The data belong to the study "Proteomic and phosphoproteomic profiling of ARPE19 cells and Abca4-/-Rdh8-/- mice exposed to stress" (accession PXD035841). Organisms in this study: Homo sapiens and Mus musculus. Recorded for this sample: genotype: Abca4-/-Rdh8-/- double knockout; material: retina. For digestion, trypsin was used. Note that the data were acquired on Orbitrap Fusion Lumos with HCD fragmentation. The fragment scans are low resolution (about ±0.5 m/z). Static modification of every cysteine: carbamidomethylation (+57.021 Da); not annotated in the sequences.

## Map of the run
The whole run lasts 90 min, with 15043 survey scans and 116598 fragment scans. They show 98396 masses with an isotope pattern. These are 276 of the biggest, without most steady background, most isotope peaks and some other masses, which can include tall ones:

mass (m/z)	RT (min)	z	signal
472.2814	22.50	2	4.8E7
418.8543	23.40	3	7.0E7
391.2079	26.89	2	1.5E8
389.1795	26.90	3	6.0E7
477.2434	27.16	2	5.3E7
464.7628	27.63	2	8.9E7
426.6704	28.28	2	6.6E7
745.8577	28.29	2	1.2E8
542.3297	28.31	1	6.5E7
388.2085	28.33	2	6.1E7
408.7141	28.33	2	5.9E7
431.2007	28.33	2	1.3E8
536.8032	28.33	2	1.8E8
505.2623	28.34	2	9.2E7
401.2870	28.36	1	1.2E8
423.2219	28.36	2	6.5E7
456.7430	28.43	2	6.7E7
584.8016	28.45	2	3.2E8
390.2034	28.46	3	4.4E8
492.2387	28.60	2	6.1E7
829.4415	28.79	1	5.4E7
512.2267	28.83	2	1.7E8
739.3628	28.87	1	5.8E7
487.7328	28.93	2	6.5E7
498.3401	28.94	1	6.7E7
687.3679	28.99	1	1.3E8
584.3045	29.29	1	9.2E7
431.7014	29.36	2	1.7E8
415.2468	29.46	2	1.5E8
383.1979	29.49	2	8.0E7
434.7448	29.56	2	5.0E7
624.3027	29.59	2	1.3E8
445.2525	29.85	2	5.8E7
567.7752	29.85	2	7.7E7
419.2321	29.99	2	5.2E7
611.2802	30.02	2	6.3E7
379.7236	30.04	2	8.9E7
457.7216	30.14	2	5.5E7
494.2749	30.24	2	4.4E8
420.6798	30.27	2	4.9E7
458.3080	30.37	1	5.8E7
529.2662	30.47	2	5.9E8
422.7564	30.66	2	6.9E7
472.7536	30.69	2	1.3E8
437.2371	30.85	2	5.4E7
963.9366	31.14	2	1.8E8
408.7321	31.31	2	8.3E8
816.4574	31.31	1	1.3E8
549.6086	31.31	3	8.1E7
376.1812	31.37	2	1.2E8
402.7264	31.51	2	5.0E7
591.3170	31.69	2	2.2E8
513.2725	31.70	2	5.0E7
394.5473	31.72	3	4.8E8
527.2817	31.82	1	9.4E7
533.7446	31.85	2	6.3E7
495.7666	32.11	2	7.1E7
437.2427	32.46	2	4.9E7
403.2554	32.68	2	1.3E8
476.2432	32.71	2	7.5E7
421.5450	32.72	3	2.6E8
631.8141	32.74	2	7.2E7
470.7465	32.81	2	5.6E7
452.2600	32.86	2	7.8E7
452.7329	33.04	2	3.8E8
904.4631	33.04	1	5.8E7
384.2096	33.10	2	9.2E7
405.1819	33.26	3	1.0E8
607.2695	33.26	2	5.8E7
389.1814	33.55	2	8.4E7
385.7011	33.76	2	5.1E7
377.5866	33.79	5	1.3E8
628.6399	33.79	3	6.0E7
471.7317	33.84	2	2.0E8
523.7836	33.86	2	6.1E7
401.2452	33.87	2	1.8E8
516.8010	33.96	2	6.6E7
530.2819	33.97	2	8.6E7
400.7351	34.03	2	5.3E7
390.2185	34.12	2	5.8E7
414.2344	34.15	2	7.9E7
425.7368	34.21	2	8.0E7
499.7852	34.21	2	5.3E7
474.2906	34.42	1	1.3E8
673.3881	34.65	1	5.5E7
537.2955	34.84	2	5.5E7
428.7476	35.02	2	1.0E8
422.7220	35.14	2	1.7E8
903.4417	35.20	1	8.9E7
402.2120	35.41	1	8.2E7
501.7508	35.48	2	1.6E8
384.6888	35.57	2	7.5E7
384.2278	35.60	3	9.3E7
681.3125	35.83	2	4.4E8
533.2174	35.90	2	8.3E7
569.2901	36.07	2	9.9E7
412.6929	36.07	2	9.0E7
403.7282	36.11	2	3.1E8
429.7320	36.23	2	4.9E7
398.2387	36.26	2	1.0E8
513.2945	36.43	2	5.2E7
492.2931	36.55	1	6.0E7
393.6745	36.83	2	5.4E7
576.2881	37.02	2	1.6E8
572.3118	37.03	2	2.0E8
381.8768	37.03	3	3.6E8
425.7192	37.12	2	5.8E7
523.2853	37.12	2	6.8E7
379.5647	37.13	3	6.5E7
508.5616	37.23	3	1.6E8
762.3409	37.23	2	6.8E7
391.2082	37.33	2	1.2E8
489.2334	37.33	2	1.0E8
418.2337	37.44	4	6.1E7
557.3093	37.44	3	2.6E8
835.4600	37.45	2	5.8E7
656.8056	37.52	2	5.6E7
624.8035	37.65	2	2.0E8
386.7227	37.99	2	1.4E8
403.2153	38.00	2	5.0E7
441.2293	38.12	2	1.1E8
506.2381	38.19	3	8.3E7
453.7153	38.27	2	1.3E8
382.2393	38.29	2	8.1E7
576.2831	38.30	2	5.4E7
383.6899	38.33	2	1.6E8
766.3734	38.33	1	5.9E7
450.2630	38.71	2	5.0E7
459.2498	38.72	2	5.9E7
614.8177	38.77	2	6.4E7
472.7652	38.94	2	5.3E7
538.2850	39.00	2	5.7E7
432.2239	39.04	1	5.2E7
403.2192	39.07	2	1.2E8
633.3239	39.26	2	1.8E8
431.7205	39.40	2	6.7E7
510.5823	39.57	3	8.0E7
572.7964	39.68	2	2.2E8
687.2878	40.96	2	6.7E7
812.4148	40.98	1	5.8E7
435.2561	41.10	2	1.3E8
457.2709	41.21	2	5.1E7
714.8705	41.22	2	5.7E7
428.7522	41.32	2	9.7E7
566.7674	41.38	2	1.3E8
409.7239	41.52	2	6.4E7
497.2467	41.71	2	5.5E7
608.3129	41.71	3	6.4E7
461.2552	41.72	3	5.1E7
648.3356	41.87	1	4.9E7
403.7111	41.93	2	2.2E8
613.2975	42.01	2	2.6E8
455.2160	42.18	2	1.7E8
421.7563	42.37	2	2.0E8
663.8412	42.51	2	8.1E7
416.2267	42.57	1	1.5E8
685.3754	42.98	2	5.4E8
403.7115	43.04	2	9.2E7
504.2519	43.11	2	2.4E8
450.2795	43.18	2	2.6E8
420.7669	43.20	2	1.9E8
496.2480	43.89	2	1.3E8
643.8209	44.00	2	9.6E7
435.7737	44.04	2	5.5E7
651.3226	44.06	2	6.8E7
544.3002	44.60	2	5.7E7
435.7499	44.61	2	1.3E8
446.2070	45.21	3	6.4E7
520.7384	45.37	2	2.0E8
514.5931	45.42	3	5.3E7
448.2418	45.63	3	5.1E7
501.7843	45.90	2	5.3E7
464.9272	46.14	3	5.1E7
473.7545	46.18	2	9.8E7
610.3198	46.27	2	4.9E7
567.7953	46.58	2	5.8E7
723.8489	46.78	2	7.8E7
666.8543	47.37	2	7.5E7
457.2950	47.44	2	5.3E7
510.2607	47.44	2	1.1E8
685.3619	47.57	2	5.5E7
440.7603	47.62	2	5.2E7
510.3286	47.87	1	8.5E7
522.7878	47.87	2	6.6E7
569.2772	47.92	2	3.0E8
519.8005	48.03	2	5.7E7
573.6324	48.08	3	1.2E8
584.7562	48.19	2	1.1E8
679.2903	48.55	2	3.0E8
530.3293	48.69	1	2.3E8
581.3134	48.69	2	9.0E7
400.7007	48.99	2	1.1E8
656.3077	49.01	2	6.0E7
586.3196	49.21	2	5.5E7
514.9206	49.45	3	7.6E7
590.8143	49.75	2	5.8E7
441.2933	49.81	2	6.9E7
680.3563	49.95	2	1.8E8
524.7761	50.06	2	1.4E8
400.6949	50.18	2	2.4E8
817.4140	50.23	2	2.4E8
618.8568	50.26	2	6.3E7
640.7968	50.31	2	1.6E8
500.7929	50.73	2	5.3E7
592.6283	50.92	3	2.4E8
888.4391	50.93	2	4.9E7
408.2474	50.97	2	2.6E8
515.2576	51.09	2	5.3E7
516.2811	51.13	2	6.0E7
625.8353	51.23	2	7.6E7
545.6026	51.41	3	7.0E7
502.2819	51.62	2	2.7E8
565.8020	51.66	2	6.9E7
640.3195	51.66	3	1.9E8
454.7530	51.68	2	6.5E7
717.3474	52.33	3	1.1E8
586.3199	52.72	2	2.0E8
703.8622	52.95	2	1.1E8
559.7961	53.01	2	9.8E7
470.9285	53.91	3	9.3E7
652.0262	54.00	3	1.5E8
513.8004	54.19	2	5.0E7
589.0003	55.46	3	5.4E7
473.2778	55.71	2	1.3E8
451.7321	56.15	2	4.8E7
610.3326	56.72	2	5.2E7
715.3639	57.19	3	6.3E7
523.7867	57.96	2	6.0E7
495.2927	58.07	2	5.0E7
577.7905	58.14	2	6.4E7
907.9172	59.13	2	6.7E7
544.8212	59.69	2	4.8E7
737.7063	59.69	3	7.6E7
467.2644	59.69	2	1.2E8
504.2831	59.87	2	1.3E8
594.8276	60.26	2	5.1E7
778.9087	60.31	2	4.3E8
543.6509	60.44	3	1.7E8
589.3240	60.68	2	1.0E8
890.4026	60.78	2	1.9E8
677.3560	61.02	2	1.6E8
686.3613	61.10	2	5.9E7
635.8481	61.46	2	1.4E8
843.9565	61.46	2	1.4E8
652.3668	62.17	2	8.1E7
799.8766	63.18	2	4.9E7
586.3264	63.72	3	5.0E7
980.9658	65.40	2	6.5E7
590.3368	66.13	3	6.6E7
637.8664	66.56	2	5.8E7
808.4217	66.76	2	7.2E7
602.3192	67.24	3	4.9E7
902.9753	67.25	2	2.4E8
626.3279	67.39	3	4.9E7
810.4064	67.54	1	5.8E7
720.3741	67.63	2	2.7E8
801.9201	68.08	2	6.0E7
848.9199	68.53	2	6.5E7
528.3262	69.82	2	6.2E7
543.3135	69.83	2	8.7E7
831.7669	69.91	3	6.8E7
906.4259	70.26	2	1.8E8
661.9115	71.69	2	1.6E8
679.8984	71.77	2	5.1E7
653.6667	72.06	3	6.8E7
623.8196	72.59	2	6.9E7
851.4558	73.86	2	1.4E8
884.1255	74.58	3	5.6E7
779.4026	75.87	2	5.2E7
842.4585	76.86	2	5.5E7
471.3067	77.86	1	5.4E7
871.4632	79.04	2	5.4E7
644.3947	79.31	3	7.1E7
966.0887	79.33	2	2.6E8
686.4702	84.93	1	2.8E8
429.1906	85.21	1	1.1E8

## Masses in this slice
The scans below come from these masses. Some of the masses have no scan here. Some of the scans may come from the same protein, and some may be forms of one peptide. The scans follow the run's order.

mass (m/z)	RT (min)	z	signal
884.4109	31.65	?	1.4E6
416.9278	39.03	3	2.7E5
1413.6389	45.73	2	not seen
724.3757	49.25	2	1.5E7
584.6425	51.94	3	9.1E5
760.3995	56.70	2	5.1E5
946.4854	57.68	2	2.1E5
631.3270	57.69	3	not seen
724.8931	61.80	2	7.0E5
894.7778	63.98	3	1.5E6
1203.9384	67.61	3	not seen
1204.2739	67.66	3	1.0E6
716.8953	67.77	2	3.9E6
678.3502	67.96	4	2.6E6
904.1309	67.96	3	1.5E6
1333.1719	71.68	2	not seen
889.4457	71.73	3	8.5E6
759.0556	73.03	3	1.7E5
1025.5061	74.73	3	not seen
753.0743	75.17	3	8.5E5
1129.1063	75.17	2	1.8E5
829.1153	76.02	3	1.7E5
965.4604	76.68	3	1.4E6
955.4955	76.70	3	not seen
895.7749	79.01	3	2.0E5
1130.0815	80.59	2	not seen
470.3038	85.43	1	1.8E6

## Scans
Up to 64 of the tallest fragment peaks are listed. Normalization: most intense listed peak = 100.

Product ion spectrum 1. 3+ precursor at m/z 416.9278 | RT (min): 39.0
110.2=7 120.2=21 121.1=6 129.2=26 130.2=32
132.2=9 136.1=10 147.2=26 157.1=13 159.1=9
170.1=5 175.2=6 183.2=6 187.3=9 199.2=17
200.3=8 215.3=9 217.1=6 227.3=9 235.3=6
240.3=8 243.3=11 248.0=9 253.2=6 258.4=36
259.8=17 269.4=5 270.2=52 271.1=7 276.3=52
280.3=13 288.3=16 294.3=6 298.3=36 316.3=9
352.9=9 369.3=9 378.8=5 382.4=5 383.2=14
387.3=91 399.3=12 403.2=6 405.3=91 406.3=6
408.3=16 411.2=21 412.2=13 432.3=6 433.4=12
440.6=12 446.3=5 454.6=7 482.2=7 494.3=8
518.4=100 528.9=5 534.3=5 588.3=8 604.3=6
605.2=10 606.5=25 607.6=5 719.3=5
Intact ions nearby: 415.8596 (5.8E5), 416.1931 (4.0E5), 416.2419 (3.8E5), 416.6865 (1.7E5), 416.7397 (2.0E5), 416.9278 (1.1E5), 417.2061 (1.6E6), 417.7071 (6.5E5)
Fragment assignments: y(1) +K 147.2; y(3)^2 +HI 199.2; y(4) +P 494.3; y(4)^2 248.0; y(7)^2 +ISD 405.3; b(4) 440.6; y(1)-H2O 129.2; y(2)-NH3 243.3; precursor-H2O^3 411.2; imm. H 110.2
Leading candidate: KLVVISDPHIK [85%]
Protein: Neutral alpha-glucosidase C (Ganc, Q8BVW0)

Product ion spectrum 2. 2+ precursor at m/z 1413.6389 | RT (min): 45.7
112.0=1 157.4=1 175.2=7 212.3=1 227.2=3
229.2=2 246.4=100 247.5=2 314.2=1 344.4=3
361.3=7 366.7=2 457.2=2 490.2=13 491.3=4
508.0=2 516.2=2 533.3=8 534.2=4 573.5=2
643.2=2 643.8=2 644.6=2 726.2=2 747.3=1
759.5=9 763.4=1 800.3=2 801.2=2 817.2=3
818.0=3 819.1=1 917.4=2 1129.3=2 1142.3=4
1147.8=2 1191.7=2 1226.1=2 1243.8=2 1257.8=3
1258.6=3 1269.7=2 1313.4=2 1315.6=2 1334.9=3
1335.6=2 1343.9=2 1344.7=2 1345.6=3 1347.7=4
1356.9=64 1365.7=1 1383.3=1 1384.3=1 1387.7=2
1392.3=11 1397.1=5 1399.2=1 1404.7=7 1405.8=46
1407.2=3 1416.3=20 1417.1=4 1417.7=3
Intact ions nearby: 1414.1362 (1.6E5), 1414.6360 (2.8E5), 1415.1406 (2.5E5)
Fragment assignments: y(2) +AR 246.4; y(3) +D 361.3; y(4) +E 490.2; y(11) 1243.8; y(22)^2 1147.8; b(5) 533.3; b(7) +PE 759.5; b(12) 1257.8; b(13) +S 1344.7; y(2)-NH3 229.2; y(3)-NH3 344.4; precursor-H2O^2 1404.7; y(4) iso1 491.3
Leading candidate: DSSSRPETGPNESPAATPEVPTEEDAR [90%]
Protein: Retinol-binding protein 3 (Rbp3, P49194)

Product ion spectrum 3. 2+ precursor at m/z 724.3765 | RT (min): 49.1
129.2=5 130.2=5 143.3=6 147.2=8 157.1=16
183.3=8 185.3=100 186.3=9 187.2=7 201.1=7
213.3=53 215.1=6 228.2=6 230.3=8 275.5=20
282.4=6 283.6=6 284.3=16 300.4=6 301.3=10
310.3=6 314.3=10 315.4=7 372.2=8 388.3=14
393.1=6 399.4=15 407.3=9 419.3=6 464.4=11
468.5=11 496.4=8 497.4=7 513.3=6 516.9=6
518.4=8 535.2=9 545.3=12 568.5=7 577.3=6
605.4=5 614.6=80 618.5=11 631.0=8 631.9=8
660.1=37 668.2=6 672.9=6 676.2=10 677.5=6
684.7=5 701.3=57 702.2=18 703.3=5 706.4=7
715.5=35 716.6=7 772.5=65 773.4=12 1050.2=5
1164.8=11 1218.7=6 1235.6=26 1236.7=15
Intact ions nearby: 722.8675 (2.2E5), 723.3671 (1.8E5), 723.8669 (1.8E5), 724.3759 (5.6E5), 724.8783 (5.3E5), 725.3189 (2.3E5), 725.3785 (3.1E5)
Fragment assignments: y(1) +K 147.2; y(3) +GA 275.5; y(4) +L 388.3; y(6) +PE 614.6; y(7) +S 701.3; y(8) +A 772.5; y(9)^2 +Y 468.5; y(11) +DN 1164.8; y(12) +A 1235.6; y(12)^2 618.5; y(13)^2 +V 668.2; b(2) +LV 213.3; b(3) +A 284.3; b(4) +D 399.4; b(5) +N 513.3; b(6) +Y 676.2; y(1)-H2O 129.2; y(2)-NH3 201.1; y(12)-NH3 1218.7; b(5)-NH3 496.4; a(2) 185.3; precursor-H2O^2 715.5; y(7) iso1 702.2; y(8) iso1 773.4; y(12) iso1 1236.7
Leading candidate: LVADNYASPELGAK [99%]
Protein: Retinol-binding protein 3 (Rbp3, P49194)

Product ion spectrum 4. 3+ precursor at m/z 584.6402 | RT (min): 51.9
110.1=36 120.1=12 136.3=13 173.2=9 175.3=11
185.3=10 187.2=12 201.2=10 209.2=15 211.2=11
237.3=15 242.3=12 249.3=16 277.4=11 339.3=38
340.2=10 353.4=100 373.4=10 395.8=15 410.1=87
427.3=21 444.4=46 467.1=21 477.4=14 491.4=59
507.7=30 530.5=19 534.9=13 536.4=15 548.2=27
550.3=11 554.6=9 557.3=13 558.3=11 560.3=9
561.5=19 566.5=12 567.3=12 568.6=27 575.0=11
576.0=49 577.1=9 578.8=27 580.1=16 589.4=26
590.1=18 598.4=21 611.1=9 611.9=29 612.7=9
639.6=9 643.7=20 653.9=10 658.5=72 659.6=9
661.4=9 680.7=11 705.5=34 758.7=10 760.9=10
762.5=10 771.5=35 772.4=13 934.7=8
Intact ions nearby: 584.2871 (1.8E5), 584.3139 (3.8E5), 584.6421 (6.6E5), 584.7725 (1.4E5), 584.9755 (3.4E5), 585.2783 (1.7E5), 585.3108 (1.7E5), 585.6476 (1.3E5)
Fragment assignments: y(1) +R 175.3; y(4) +PTA 444.4; y(5) +I 557.3; y(6) +T 658.5; y(7) +I 771.5; y(8) +Y 934.7; y(11)^2 +THL 643.7; y(13)^2 +DD 758.7; b(2) +HV 237.3; b(6) 705.5; b(6)^2 353.4; b(7)^2 +L 410.1; b(8)^2 +Y 491.4; b(9)^2 +I 548.2; b(10)^2 +T 598.4; b(5)-H2O 550.3; a(2) 209.2; precursor-H2O^3 578.8; imm. H 110.1; imm. Y 136.3; y(6) iso1 659.6; y(7) iso1 772.4
Leading candidate: HVDDTHLYITIPTAR [99%]
Protein: Retinol-binding protein 3 (Rbp3, P49194)

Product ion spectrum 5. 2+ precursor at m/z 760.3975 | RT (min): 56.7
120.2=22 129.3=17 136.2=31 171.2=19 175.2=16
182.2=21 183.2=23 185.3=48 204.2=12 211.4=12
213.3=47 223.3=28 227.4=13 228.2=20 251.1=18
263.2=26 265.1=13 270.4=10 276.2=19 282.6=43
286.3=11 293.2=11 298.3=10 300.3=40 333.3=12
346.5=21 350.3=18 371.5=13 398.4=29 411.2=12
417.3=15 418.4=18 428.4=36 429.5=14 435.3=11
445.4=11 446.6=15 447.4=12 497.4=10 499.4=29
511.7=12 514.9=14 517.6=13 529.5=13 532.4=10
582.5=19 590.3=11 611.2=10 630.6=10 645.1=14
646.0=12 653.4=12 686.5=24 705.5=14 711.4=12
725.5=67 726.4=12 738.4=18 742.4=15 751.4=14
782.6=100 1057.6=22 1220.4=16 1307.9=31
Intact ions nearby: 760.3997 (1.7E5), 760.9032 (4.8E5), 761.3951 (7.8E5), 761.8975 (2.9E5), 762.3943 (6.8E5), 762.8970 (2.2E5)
Fragment assignments: y(1) +R 175.2; y(3) +PV 371.5; y(4) +G 428.4; y(5) +A 499.4; y(7) +PE 725.5; y(8) +G 782.6; y(10) +FQ 1057.6; y(10)^2 529.5; y(11)^2 +Y 611.2; y(12) +S 1307.9; b(2) +VL 213.3; b(3) +S 300.3; b(6) +YFQ 738.4; b(4)-H2O 445.4; a(2) 185.3; a(4) 435.3; a(5) 582.5; precursor-H2O^2 751.4; imm. F 120.2; imm. Y 136.2; y(4) iso1 429.5; y(7) iso1 726.4
Leading candidate: VLSYFQGPEAGPVR [99%]
Protein: Retinol-binding protein 3 (Rbp3, P49194)

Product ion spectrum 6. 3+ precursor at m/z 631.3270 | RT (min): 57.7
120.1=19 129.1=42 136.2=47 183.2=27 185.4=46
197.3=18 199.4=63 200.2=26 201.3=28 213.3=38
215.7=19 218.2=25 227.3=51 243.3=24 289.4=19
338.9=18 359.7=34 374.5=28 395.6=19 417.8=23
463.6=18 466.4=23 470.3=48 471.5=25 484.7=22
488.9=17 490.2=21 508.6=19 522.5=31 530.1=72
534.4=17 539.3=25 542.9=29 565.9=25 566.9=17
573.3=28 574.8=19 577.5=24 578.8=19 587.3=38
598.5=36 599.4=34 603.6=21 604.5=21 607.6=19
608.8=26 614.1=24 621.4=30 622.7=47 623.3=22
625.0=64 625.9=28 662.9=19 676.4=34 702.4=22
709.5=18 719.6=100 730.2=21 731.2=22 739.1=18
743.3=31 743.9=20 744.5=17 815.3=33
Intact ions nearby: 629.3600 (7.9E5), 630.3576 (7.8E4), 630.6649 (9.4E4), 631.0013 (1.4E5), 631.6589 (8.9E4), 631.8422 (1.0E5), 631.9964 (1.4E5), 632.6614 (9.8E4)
Fragment assignments: y(2) +AK 218.2; y(3) +A 289.4; y(7) 719.6; y(10)^2 +PEL 530.1; y(12)^2 +AS 608.8; b(2) +LV 213.3; b(6) 676.4; b(9)^2 +ASP 466.4; b(11)^2 +EL 587.3; y(1)-H2O 129.1; a(2) 185.4; y(11)^2 or y(5)-H2O 573.3; imm. Y 136.2
Leading candidate: LVADNYASPELGAK(+43.01)MAAK [25%]; alternatively LVADNYASPELGAKMAAK(+43.01) [5%]
The fragments leave the site open.
Protein: Retinol-binding protein 3 (Rbp3, P49194), if the peptide is right

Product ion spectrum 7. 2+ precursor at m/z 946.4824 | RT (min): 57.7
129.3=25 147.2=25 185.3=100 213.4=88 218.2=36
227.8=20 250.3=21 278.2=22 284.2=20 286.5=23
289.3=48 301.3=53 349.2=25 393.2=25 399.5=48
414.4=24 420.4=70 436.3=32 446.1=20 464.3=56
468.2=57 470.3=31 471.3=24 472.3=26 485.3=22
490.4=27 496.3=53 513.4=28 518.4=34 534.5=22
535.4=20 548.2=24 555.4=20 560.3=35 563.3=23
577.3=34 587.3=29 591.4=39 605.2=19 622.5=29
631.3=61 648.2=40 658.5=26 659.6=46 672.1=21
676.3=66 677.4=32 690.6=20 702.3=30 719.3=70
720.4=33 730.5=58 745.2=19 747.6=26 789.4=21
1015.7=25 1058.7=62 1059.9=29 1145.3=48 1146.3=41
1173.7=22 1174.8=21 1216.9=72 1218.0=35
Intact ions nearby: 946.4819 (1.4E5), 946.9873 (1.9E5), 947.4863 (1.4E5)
Against scan 3, the neutral mass is about 444.21 Da heavier. Shared peaks include scan 3's b(2), b(3), b(4), b(5), b(6) and y(1). Shifted by that mass, divided by the ion's charge: scan 3's y(3) to 719.3 (y(7) here), y(6) to 1058.7 (y(10) here), y(8) to 1216.9 (y(12) here), y(9)^2 to 690.6 (y(13)^2 here).
Fragment assignments: y(1) +K 147.2; y(2) +A 218.2; y(3) +A 289.3; y(4) +M 420.4; y(5) +K(+43.01) 591.4; y(7) +GA 719.3; y(10) +PEL 1058.7; y(12) +AS 1216.9; y(13)^2 +Y 690.6; b(2) +LV 213.4; b(3) +A 284.2; b(4) +D 399.5; b(5) +N 513.4; b(6) +Y 676.3; b(11) 1173.7; y(1)-H2O 129.3; b(5)-NH3 496.3; b(6)-H2O 658.5; b(7)-NH3 730.5; a(2) 185.3; a(5) 485.3; b(7) or y(14)^2 747.6; b(6) iso1 677.4; y(7) iso1 720.4; y(12) iso1 1218.0
Leading candidate: LVADNYASPELGAK(+43.01)MAAK [85%]
Protein: Retinol-binding protein 3 (Rbp3, P49194)

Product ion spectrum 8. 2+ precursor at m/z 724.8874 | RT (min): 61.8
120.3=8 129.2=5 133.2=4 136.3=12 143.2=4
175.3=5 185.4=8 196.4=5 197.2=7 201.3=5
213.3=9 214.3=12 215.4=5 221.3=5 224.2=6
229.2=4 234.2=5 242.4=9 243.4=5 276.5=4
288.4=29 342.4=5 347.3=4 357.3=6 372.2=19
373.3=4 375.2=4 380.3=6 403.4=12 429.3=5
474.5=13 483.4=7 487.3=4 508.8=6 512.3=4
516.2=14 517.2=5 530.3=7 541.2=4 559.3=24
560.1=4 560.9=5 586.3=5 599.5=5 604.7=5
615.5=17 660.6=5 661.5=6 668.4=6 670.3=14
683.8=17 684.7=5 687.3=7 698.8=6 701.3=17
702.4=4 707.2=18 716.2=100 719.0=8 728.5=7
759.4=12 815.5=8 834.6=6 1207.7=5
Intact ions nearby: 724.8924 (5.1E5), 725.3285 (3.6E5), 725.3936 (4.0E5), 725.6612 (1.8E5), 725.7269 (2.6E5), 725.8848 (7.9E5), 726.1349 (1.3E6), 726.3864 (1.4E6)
Fragment assignments: y(1) +R 175.3; y(2) +L 288.4; y(3) +D 403.4; y(4) +L 516.2; y(5) +V 615.5; y(6) +L 728.5; y(11) 1207.7; b(2) +QL 242.4; b(8) 834.6; b(2)-H2O 224.2; b(3)-NH3 372.2; b(4)-NH3 429.3; b(5)-NH3 530.3; a(2) 214.3; precursor-H2O^2 716.2; b(3)-NH3 iso1 373.3; y(4) iso1 517.2
Leading candidate: QLM(+15.99)GTSSLVLDLR [90%]
Protein: Retinol-binding protein 3 (Rbp3, P49194)

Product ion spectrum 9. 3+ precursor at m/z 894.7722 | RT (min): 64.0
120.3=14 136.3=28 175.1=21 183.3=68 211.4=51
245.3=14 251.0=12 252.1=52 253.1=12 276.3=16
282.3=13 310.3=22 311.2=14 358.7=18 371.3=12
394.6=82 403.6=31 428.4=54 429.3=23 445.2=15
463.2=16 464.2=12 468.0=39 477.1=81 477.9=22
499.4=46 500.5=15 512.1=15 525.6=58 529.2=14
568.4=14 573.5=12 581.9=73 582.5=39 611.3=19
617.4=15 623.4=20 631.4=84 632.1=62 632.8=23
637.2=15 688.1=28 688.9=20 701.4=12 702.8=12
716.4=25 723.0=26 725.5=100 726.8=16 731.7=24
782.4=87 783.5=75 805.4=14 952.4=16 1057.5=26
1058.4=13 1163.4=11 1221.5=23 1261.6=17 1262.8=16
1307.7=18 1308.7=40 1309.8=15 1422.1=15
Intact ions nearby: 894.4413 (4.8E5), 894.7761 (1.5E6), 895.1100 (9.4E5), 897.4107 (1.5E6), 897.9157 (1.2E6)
Against scan 5, this peptide measures about 1162.51 Da heavier. The peaks in common include that scan's y(1), y(3), y(4), y(5), y(7) and y(8).
Fragment assignments: y(1) +R 175.1; y(3) +PV 371.3; y(4) +G 428.4; y(5) +A 499.4; y(7) +PE 725.5; y(8) +G 782.4; y(11) +YFQ(+0.98) 1221.5; y(12) +S 1308.7; b(2) +HN 252.1; b(5) +PGG 463.2; b(9) 805.4; b(9)^2 403.6; b(10) +M(+15.99) 952.4; b(10)^2 477.1; b(11)^2 +P 525.6; b(12)^2 +L 581.9; b(13) +V 1261.6; b(13)^2 631.4; b(14)^2 +L 688.1; b(15)^2 +S 731.7; b(5)-H2O 445.2; b(8)-H2O 716.4; y(6)-NH3 or y(11)^2 611.3; imm. F 120.3; imm. Y 136.3; y(5) iso1 500.5; y(12) iso1 1309.8
Leading candidate: HNPGGPSSAM(+15.99)PLVLSYFQ(+0.98)GPEAGPVR [80%]; alternatively HNPGGPSSAM(+15.99)PLVLSYFQGPEAGPVR picked at isotope +1 [5%]
A deamidated peptide is hard to tell from a heavier isotope of the unmodified one.
Protein: Retinol-binding protein 3 (Rbp3, P49194)

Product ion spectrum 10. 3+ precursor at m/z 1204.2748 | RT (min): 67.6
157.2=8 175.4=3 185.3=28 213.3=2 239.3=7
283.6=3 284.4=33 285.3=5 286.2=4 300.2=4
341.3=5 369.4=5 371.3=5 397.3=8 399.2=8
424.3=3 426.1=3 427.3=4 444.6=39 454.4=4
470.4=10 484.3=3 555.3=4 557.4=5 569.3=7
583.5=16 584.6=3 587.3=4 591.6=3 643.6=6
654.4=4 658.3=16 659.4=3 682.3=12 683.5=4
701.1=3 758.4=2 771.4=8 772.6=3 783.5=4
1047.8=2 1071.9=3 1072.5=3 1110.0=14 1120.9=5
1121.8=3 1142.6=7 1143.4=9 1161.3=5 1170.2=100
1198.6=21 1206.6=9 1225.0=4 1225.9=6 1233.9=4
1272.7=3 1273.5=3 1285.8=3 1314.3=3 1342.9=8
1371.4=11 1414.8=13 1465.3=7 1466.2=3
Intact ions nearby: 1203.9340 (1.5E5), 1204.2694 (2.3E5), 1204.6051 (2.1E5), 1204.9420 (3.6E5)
Against scan 4, this peptide measures about 1858.90 Da heavier. The peaks in common include that scan's y(1), y(4), y(5), y(6), y(7) and y(11)^2.
Fragment assignments: y(1) +R 175.4; y(4) +PTA 444.6; y(5) +I 557.4; y(6) +T 658.3; y(7) +I 771.4; y(9) +LY 1047.8; y(11) +TH 1285.8; y(11)^2 643.6; y(12)^2 +D 701.1; y(20)^2 1170.2; y(22)^2 +CQ 1314.3; y(23)^2 +G 1342.9; y(24)^2 +G 1371.4; y(25)^2 +S 1414.8; y(26)^2 +T 1465.3; y(30)^3 1110.0; b(2) +AL 185.3; b(3) +V 284.4; b(4) +I 397.3; b(5) +G 454.4; b(6) +E 583.5; b(7) +V 682.3; b(8) +T 783.5; b(13) 1272.7; y(4)-NH3 427.3; a(2) or y(1)-H2O 157.2; precursor-H2O^3 1198.6; b(6) iso1 584.6; y(6) iso1 659.4; b(7) iso1 683.5; y(7) iso1 772.6; b(13) iso1 1273.5
Leading candidate: ALVIGEVTSGGCQPPQ(+0.98)TYHVDDTHLYITIPTAR [70%]; alternatively ALVIGEVTSGGCQ(+0.98)PPQTYHVDDTHLYITIPTAR [10%]
The fragments leave the site open.
Protein: Retinol-binding protein 3 (Rbp3, P49194), if the peptide is right

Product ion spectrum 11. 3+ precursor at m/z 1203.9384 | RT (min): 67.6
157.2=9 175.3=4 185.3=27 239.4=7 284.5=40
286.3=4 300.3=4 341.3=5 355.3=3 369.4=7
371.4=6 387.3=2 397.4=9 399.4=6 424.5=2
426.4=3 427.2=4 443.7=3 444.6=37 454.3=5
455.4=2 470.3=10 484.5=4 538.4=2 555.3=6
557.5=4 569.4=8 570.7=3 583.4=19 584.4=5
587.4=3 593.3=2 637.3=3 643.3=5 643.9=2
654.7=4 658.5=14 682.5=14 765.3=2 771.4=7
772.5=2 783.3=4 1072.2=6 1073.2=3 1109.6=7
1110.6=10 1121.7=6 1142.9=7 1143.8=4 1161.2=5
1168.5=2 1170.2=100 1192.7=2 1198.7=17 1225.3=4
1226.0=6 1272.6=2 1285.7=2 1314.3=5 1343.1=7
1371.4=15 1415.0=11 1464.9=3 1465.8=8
Relative to scan 4, this peptide measures about 1857.89 Da heavier. Recurring here: that scan's y(1), y(4), y(5), y(6) and y(7).
Fragment assignments: y(1) +R 175.3; y(4) +PTA 444.6; y(5) +I 557.5; y(6) +T 658.5; y(7) +I 771.4; y(26)^2 1464.9; b(2) +AL 185.3; b(3) +V 284.5; b(4) +I 397.4; b(5) +G 454.3; b(6) +E 583.4; b(7) +V 682.5; b(13) 1272.6; a(2) or y(1)-H2O 157.2; b(6) iso1 584.4; y(7) iso1 772.5
Leading candidate: ALVIGEVTSGGCQPPQTYHVDDTHLYITIPTAR [99%]
Protein: Retinol-binding protein 3 (Rbp3, P49194)

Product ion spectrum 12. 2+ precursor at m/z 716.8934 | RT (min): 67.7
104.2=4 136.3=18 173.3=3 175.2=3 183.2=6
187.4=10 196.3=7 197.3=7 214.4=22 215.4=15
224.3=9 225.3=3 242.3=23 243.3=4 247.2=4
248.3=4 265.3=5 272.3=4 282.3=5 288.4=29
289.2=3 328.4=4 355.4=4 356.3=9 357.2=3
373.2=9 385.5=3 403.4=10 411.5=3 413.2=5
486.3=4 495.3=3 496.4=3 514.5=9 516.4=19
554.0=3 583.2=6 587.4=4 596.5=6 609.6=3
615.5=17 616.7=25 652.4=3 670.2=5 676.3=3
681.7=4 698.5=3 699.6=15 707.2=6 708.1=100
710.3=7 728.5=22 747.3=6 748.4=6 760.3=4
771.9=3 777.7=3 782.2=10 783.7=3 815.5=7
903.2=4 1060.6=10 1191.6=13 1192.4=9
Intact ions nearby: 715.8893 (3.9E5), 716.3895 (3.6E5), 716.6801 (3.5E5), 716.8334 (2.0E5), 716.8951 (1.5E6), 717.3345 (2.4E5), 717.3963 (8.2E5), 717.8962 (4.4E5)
Compared with scan 8, the neutral mass is about 15.99 Da lighter. The peaks in common include scan 8's b(2), y(1), y(2), y(3), y(4), y(5) and y(6). Moved by the same mass: scan 8's y(11) to 1191.6.
Fragment assignments: y(1) +R 175.2; y(2) +L 288.4; y(3) +D 403.4; y(4) +L 516.4; y(5) +V 615.5; y(6) +L 728.5; y(7) +S 815.5; y(10) +GTS 1060.6; y(11) +M 1191.6; y(11)^2 596.5; b(2) +QL 242.3; b(3) +M 373.2; b(2)-H2O 224.3; b(3)-H2O 355.4; b(3)-NH3 356.3; b(4)-NH3 413.2; b(5)-NH3 514.5; a(2) 214.4; precursor-H2O^2 708.1; imm. M 104.2; y(11) iso1 1192.4
Leading candidate: QLMGTSSLVLDLR [99%]
Protein: Retinol-binding protein 3 (Rbp3, P49194)

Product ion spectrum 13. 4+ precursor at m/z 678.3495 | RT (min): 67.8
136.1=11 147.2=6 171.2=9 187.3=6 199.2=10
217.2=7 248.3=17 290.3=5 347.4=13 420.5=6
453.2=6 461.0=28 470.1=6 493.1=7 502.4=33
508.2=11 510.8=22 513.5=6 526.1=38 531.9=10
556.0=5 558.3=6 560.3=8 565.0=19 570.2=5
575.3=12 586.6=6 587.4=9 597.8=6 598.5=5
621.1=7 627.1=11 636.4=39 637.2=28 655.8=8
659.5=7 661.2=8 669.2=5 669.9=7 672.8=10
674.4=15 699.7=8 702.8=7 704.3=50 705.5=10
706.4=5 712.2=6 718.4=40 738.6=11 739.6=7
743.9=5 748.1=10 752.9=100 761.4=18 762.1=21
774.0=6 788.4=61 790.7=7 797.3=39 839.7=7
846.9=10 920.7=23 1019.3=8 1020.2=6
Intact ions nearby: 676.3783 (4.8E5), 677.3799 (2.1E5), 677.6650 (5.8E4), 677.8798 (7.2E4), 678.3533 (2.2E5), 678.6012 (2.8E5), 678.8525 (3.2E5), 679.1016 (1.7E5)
Fragment assignments: y(1) +K 147.2; y(2) +T 248.3; y(3) +V 347.4; y(5) +DL 575.3; y(6) +E 704.3; b(9)^2 470.1; b(10)^2 +S 513.5; b(12)^2 +MD 636.4; b(14)^2 +YS 761.4; b(14)^3 508.2; b(15)^2 +A 797.3; b(15)^3 531.9; b(16)^3 +V 565.0; b(18)^3 +VS 627.1; y(8)^2 or b(9)-H2O^2 461.0; y(8) or b(9)-H2O 920.7; imm. Y 136.1; y(6) iso1 705.5
Leading candidate: VPGLLHHLASMDYSAVVSEEDLVTK [99%]
Protein: Retinol-binding protein 3 (Rbp3, P49194)

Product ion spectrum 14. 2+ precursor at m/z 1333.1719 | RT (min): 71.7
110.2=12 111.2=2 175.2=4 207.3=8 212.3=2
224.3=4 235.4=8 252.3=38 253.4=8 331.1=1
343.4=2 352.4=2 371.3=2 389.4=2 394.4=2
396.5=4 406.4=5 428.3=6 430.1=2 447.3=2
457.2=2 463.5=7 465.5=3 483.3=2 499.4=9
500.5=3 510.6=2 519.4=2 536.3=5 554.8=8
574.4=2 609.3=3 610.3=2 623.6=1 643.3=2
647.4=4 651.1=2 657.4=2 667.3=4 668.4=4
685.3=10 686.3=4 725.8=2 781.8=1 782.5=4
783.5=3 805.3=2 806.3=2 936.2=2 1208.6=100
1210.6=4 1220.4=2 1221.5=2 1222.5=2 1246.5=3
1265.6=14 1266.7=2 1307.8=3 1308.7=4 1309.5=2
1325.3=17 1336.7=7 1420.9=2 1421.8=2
Relative to scan 5, this peptide measures about 1145.55 Da heavier. The peaks in common include that scan's y(1), y(3), y(4), y(5), y(8) and y(12).
Fragment assignments: y(1) +R 175.2; y(3) +PV 371.3; y(4) +G 428.3; y(5) +A 499.4; y(8) +GPE 782.5; y(12) 1307.8; b(2) +HN 252.3; b(4) +PG 406.4; b(5) +G 463.5; b(7) +PS 647.4; b(2)-NH3 235.4; a(2) 224.3; y(5) iso1 500.5
Leading candidate: HNPGGPSSAMPLVLSYFQGPEAGPVR [99%]
Protein: Retinol-binding protein 3 (Rbp3, P49194)

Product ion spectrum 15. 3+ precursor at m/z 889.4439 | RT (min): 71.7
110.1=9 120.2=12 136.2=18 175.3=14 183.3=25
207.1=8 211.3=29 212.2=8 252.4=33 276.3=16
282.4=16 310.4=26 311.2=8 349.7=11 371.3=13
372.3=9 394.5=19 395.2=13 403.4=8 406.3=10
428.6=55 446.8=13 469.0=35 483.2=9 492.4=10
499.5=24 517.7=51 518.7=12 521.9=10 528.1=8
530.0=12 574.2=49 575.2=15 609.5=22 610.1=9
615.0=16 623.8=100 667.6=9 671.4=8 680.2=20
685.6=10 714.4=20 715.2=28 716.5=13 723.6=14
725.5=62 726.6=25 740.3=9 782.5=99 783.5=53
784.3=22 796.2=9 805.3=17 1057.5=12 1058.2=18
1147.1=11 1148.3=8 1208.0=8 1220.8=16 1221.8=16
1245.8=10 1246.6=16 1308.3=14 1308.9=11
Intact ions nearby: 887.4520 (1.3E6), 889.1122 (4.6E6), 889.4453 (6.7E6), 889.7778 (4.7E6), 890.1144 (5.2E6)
Fragment assignments: y(1) +R 175.3; y(3) +PV 371.3; y(4) +G 428.6; y(5) +A 499.5; y(7) +PE 725.5; y(8) +G 782.5; y(10) +FQ 1057.5; y(11) +Y 1220.8; y(24)^2 1208.0; b(2) +HN 252.4; b(4) +PG 406.3; b(9)^2 403.4; b(10)^2 +M 469.0; b(12)^2 +PL 574.2; b(13) +V 1245.8; b(14)^2 +L 680.2; b(15)^2 +S 723.6; b(16)^2 +Y 805.3; b(23)^2 1148.3; b(16)-H2O^2 796.2; imm. H 110.1; imm. F 120.2; imm. Y 136.2; y(7) iso1 726.6; y(8) iso1 783.5
Leading candidate: HNPGGPSSAMPLVLSYFQGPEAGPVR picked at isotope +1 [20%]; alternatively HN(+0.98)PGGPSSAMPLVLSYFQGPEAGPVR [5%]
Protein: Retinol-binding protein 3 (Rbp3, P49194), if the peptide is right

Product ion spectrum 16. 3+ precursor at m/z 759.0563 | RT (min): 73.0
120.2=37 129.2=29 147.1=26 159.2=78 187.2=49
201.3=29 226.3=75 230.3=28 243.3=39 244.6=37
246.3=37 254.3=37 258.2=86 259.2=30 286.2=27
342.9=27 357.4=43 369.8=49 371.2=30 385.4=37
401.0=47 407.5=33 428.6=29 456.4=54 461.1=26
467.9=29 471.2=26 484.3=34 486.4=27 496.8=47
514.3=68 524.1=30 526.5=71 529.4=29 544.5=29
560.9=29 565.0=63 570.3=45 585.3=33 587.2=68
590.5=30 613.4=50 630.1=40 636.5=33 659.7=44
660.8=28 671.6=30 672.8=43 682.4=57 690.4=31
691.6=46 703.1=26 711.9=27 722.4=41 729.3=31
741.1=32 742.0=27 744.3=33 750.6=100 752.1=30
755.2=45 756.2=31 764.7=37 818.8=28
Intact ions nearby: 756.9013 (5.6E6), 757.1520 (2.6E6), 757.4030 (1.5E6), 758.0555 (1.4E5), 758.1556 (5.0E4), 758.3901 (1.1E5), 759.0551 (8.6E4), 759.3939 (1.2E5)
Fragment assignments: y(1) +K 147.1; y(3) +IM(+15.99) 407.5; y(4) +Y 570.3; y(5) +T 671.6; b(2) +SV 187.2; b(3) +A 258.2; b(4) +I 371.2; b(5) +L 484.3; b(6) +T 585.3; b(12)^2 529.4; b(13)^2 +A 565.0; y(1)-H2O 129.2; a(2) 159.2; a(3) 230.3; b(16)^2 or b(8) 729.3; imm. F 120.2
Leading candidate: SVAILTSGVTAGAAEEFTYIM(+15.99)K [99%]
Protein: Retinol-binding protein 3 (Rbp3, P49194)

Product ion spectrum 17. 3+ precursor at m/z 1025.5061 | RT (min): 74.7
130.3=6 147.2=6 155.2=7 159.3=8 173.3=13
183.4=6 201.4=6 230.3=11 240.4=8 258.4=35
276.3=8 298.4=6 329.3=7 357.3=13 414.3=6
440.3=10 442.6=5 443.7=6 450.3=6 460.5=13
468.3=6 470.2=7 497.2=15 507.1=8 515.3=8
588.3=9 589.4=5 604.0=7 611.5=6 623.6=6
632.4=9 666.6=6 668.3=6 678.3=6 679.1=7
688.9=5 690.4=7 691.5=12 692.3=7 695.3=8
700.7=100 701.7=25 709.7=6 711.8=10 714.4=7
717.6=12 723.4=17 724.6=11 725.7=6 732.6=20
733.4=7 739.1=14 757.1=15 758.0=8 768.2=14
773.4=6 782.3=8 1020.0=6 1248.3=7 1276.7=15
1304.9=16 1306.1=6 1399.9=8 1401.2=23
Fragment assignments: y(1) +K 147.2; y(2) +E 276.3; y(4) +AL 460.5; y(5) +Q 588.3; y(6) +E 717.6; y(13) 1399.9; y(13)^2 700.7; y(14)^2 +L 757.1; b(2) +SL 201.4; b(3) +G 258.4; b(5) +PL 468.3; b(16)^2 732.6; b(17)^2 +V 782.3; y(4)-H2O 442.6; b(2)-H2O 183.4; b(3)-H2O 240.4; b(16)-H2O^2 723.4; a(2) 173.3; a(3) 230.3; a(8) 611.5; imm. W 159.3
Leading candidate: SLGPLGGGGQTWEGSGVLPCVGTPAEQALEK plus a sodium ion in place of a proton (+21.982 Da), site not determined [40%]
Protein: Retinol-binding protein 3 (Rbp3, P49194), if the peptide is right

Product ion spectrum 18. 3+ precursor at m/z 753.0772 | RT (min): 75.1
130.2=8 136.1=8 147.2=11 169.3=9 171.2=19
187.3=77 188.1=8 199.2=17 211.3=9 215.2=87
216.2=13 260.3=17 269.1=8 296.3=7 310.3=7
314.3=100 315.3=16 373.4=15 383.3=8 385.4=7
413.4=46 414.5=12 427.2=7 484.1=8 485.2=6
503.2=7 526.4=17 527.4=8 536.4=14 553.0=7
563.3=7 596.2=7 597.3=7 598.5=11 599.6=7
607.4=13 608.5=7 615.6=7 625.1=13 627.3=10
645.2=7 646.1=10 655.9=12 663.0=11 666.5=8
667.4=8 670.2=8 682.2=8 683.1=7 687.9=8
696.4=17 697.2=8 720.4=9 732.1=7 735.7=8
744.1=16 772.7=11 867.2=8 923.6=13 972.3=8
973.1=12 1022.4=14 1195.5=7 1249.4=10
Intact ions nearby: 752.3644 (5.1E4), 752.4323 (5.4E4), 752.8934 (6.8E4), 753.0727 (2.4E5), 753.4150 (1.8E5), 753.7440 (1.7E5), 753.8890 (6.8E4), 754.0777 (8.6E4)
Fragment assignments: y(1) +K 147.2; y(2) +L 260.3; y(3) +I 373.4; y(4) +Y 536.4; y(5) +A 607.4; y(12)^2 625.1; y(14)^2 +HT 744.1; y(15)^2 +G 772.7; y(20)^2 1022.4; y(20)^3 682.2; b(2) +DV 215.2; b(3) +V 314.3; b(4) +V 413.4; b(5) +L 526.4; b(6) +T 627.3; y(1)-NH3 130.2; y(13)-H2O^2 666.5; b(3)-H2O 296.3; a(4) 385.4; a(2) or y(3)^2 187.3; imm. Y 136.1; b(4) iso1 414.5; b(5) iso1 527.4; y(5) iso1 608.5
Leading candidate: DVVVLTSGHTGGVAEDIAYILK [99%]
Protein: Retinol-binding protein 3 (Rbp3, P49194)

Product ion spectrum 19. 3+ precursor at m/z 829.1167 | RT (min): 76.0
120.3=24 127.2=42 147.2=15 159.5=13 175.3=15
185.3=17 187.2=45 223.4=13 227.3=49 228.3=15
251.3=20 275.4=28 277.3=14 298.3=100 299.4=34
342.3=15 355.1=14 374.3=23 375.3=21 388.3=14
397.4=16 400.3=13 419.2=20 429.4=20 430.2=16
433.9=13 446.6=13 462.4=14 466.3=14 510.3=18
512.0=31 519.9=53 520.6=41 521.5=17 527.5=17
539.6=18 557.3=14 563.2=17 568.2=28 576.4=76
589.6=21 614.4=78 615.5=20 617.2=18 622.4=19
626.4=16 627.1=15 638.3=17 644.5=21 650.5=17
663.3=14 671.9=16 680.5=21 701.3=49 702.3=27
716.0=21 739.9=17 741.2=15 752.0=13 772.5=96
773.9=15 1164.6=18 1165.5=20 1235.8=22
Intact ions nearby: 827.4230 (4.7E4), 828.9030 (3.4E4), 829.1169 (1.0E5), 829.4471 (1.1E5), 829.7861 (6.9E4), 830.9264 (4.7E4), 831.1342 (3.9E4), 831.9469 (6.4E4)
Against scan 3, this peptide measures about 1037.59 Da heavier. Shared peaks include that scan's y(1), y(3), y(4), y(6), y(7), y(8), y(11) and y(12).
Fragment assignments: y(1) +K 147.2; y(3) +GA 275.4; y(4) +L 388.3; y(6) +PE 614.4; y(7) +S 701.3; y(8) +A 772.5; y(11) +DNY 1164.6; y(12) +A 1235.8; b(3) +VPT 298.3; b(4) +V 397.4; b(5) +L 510.3; b(6) +Q 638.3; b(10)^2 519.9; b(11)^2 +L 576.4; y(6) iso1 615.5; y(7) iso1 702.3
Leading candidate: VPTVLQTAGK(+43.01)LVADNYASPELGAK [90%]
Protein: Retinol-binding protein 3 (Rbp3, P49194)

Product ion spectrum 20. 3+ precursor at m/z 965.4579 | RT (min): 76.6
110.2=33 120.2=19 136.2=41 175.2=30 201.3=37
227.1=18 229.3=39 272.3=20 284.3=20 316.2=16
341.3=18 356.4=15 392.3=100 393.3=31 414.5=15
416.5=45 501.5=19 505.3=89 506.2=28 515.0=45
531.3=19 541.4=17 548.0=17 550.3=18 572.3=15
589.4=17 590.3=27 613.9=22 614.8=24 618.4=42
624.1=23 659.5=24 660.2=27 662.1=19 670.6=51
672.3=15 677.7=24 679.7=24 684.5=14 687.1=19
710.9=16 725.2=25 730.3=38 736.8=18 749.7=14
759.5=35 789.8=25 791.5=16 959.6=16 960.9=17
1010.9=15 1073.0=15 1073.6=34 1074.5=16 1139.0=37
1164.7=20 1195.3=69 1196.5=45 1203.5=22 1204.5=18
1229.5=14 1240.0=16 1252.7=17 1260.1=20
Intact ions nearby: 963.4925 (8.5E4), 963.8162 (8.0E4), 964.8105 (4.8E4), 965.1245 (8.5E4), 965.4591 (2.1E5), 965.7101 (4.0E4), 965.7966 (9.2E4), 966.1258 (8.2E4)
Fragment assignments: y(1) +R 175.2; y(3) +LQ 416.5; y(4) +D 531.3; y(5) +Q 659.5; y(8)^2 +HTM 515.0; y(10)^2 +FA 624.1; y(13)^2 +AEA 759.5; y(18)^2 960.9; y(20)^2 +SH 1073.0; y(21)^2 +M 1139.0; y(22)^2 +L 1195.3; b(2) +DL 229.3; b(3) +Y 392.3; b(4) +I 505.3; b(5) +L 618.4; b(23)^2 1240.0; a(2) 201.3; imm. H 110.2; imm. F 120.2; imm. Y 136.2; b(3) iso1 393.3; b(4) iso1 506.2
Leading candidate: DLYILMSHTSGSAAEAFAHTMQDLQR picked at isotope +1 [75%]; alternatively DLYILMSHTSGSAAEAFAHTMQ(+0.98)DLQR [10%]
A deamidated peptide is hard to tell from a heavier isotope of the unmodified one.
Protein: Retinol-binding protein 3 (Rbp3, P49194)

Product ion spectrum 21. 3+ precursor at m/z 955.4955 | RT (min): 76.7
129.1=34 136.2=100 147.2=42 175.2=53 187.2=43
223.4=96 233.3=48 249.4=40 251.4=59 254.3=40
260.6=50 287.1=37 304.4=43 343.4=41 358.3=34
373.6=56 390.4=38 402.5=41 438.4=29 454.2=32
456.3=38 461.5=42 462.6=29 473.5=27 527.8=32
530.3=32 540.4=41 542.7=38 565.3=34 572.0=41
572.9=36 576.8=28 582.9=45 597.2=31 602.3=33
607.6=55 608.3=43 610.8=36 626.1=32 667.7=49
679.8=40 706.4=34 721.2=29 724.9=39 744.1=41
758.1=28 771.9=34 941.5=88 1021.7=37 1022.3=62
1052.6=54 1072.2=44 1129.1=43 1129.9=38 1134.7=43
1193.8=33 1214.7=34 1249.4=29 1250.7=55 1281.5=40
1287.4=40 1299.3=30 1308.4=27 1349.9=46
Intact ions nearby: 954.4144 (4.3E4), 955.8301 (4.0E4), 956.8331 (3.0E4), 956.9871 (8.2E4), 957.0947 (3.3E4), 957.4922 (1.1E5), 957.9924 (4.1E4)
Compared with scan 18, the neutral mass is about 607.25 Da heavier. The peaks in common include scan 18's y(1), y(2), y(3), y(5), y(14)^2 and y(20)^2.
Fragment assignments: y(1) +K 147.2; y(2) +L 260.6; y(3) +I 373.6; y(5) +AY 607.6; y(10) 1134.7; y(13) +TGG 1349.9; y(14)^2 +H 744.1; y(20)^2 1022.3; y(23)^2 +K(+43.01)DV 1214.7; b(2) +YS 251.4; b(5) +ADK(+43.01) 608.3; b(8)^2 +DVV 461.5; y(1)-H2O 129.1; imm. Y 136.2
Leading candidate: YSADK(+43.01)DVVVLTSGHTGGVAEDIAYILK [90%]
Protein: Retinol-binding protein 3 (Rbp3, P49194)

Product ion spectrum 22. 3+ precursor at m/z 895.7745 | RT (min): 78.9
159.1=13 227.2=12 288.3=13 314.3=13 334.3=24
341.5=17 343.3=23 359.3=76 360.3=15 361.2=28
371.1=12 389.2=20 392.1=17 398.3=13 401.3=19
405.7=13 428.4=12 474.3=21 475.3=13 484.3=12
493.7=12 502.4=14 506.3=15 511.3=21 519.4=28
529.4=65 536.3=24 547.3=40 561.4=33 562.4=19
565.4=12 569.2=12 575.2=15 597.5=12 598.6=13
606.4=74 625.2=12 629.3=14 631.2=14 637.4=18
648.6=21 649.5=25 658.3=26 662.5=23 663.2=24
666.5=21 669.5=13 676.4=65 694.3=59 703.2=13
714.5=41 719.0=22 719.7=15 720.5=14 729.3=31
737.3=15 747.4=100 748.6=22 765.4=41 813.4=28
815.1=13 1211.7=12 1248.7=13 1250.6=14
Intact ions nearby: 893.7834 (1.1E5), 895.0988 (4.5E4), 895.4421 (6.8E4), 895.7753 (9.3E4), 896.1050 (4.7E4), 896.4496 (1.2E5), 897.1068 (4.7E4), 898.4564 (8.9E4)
Fragment assignments: y(3) +PDK 359.3; y(4) +D 474.3; y(5) +S 561.4; y(6) +W 747.4; y(10) 1248.7; b(3) +IMR 401.3; b(6) +PTD 714.5; b(12)^2 662.5; b(13)^2 +L 719.0; b(2)-H2O 227.2; imm. W 159.1; y(3) iso1 360.3
Leading candidate: IMRPTDVPDQGLLCDLLWSDPDK picked at isotope +1 [85%]
Protein: Serine/threonine-protein phosphatase PP1-alpha catalytic subunit (Ppp1ca, P62137) (or a close relative)

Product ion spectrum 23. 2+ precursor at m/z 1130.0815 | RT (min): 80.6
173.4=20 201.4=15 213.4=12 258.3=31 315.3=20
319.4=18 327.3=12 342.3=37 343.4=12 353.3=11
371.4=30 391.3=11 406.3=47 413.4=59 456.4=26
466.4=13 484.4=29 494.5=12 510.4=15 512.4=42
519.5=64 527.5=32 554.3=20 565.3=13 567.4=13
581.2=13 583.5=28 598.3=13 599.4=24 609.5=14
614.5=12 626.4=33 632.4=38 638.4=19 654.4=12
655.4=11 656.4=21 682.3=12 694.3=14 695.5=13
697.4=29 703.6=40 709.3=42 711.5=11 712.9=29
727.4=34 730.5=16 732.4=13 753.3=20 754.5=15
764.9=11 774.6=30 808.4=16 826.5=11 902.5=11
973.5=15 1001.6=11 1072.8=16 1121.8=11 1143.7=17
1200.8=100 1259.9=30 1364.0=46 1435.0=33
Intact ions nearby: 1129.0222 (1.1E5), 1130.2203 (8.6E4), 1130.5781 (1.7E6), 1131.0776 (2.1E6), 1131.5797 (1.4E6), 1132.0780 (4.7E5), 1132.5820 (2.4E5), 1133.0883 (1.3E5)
Relative to scan 16, this peptide measures about 16.00 Da lighter. Recurring here: scan 16's b(3), b(4) and b(5). Moved by the same mass: scan 16's y(3) to 391.3, y(4) to 554.3.
Fragment assignments: y(3) +IMK 391.3; y(4) +Y 554.3; y(11) 1259.9; y(19)^2 1001.6; b(3) +SVA 258.3; b(4) +I 371.4; b(5) +L 484.4; y(5)-NH3 638.4; b(4)-H2O 353.3; b(5)-H2O 466.4; b(6)-H2O 567.4; b(7)-H2O 654.4; b(8)-H2O 711.5; a(5) 456.4
Leading candidate: SVAILTSGVTAGAAEEFTYIMK [90%]
Protein: Retinol-binding protein 3 (Rbp3, P49194)

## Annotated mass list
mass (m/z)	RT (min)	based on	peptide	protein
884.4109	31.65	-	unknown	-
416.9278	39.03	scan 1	KLVVISDPHIK	Ganc
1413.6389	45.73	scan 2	DSSSRPETGPNESPAATPEVPTEEDAR	Rbp3
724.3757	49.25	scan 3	LVADNYASPELGAK	Rbp3
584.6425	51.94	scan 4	HVDDTHLYITIPTAR	Rbp3
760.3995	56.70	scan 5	VLSYFQGPEAGPVR	Rbp3
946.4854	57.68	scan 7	LVADNYASPELGAK(+43.01)MAAK	Rbp3
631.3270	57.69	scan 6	LVADNYASPELGAK(+43.01)MAAK (only a guess)	Rbp3, if the peptide is right
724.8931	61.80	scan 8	QLM(+15.99)GTSSLVLDLR	Rbp3
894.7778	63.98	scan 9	HNPGGPSSAM(+15.99)PLVLSYFQ(+0.98)GPEAGPVR (uncertain)	Rbp3
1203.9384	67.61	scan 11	ALVIGEVTSGGCQPPQTYHVDDTHLYITIPTAR	Rbp3
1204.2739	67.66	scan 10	ALVIGEVTSGGCQPPQ(+0.98)TYHVDDTHLYITIPTAR (uncertain)	Rbp3, if the peptide is right
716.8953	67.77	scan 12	QLMGTSSLVLDLR	Rbp3
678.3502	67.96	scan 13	VPGLLHHLASMDYSAVVSEEDLVTK	Rbp3
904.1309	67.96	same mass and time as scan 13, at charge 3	VPGLLHHLASMDYSAVVSEEDLVTK	Rbp3
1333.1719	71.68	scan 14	HNPGGPSSAMPLVLSYFQGPEAGPVR	Rbp3
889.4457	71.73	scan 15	HNPGGPSSAMPLVLSYFQGPEAGPVR picked at isotope +1 (only a guess)	Rbp3, if the peptide is right
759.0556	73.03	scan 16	SVAILTSGVTAGAAEEFTYIM(+15.99)K	Rbp3
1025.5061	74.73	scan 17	SLGPLGGGGQTWEGSGVLPCVGTPAEQALEK with a sodium ion in place of a proton (+21.982 Da); the site is not settled (only a guess)	Rbp3, if the peptide is right
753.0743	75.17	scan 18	DVVVLTSGHTGGVAEDIAYILK	Rbp3
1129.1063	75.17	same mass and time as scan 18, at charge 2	DVVVLTSGHTGGVAEDIAYILK	Rbp3
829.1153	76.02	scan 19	VPTVLQTAGK(+43.01)LVADNYASPELGAK	Rbp3
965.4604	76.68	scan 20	DLYILMSHTSGSAAEAFAHTMQDLQR picked at isotope +1 (uncertain)	Rbp3
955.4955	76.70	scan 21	YSADK(+43.01)DVVVLTSGHTGGVAEDIAYILK	Rbp3
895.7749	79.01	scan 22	IMRPTDVPDQGLLCDLLWSDPDK picked at isotope +1	Ppp1ca (or a close relative)
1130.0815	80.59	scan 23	SVAILTSGVTAGAAEEFTYIMK	Rbp3
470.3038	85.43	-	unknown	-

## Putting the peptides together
- Scans 2, 3, 4, 5, 7, 8, 9, 11, 12, 13, 14, 16, 18, 19, 20, 21 and 23: 14 peptides of Retinol-binding protein 3 (Rbp3, P49194). These scans cover residues 158-170, 221-247, 347-371, 394-420, 478-503, 837-862, 935-962, 1136-1157 and 1162-1194 of its 1234 residues. Scans 6, 10, 15 and 17 may belong here too.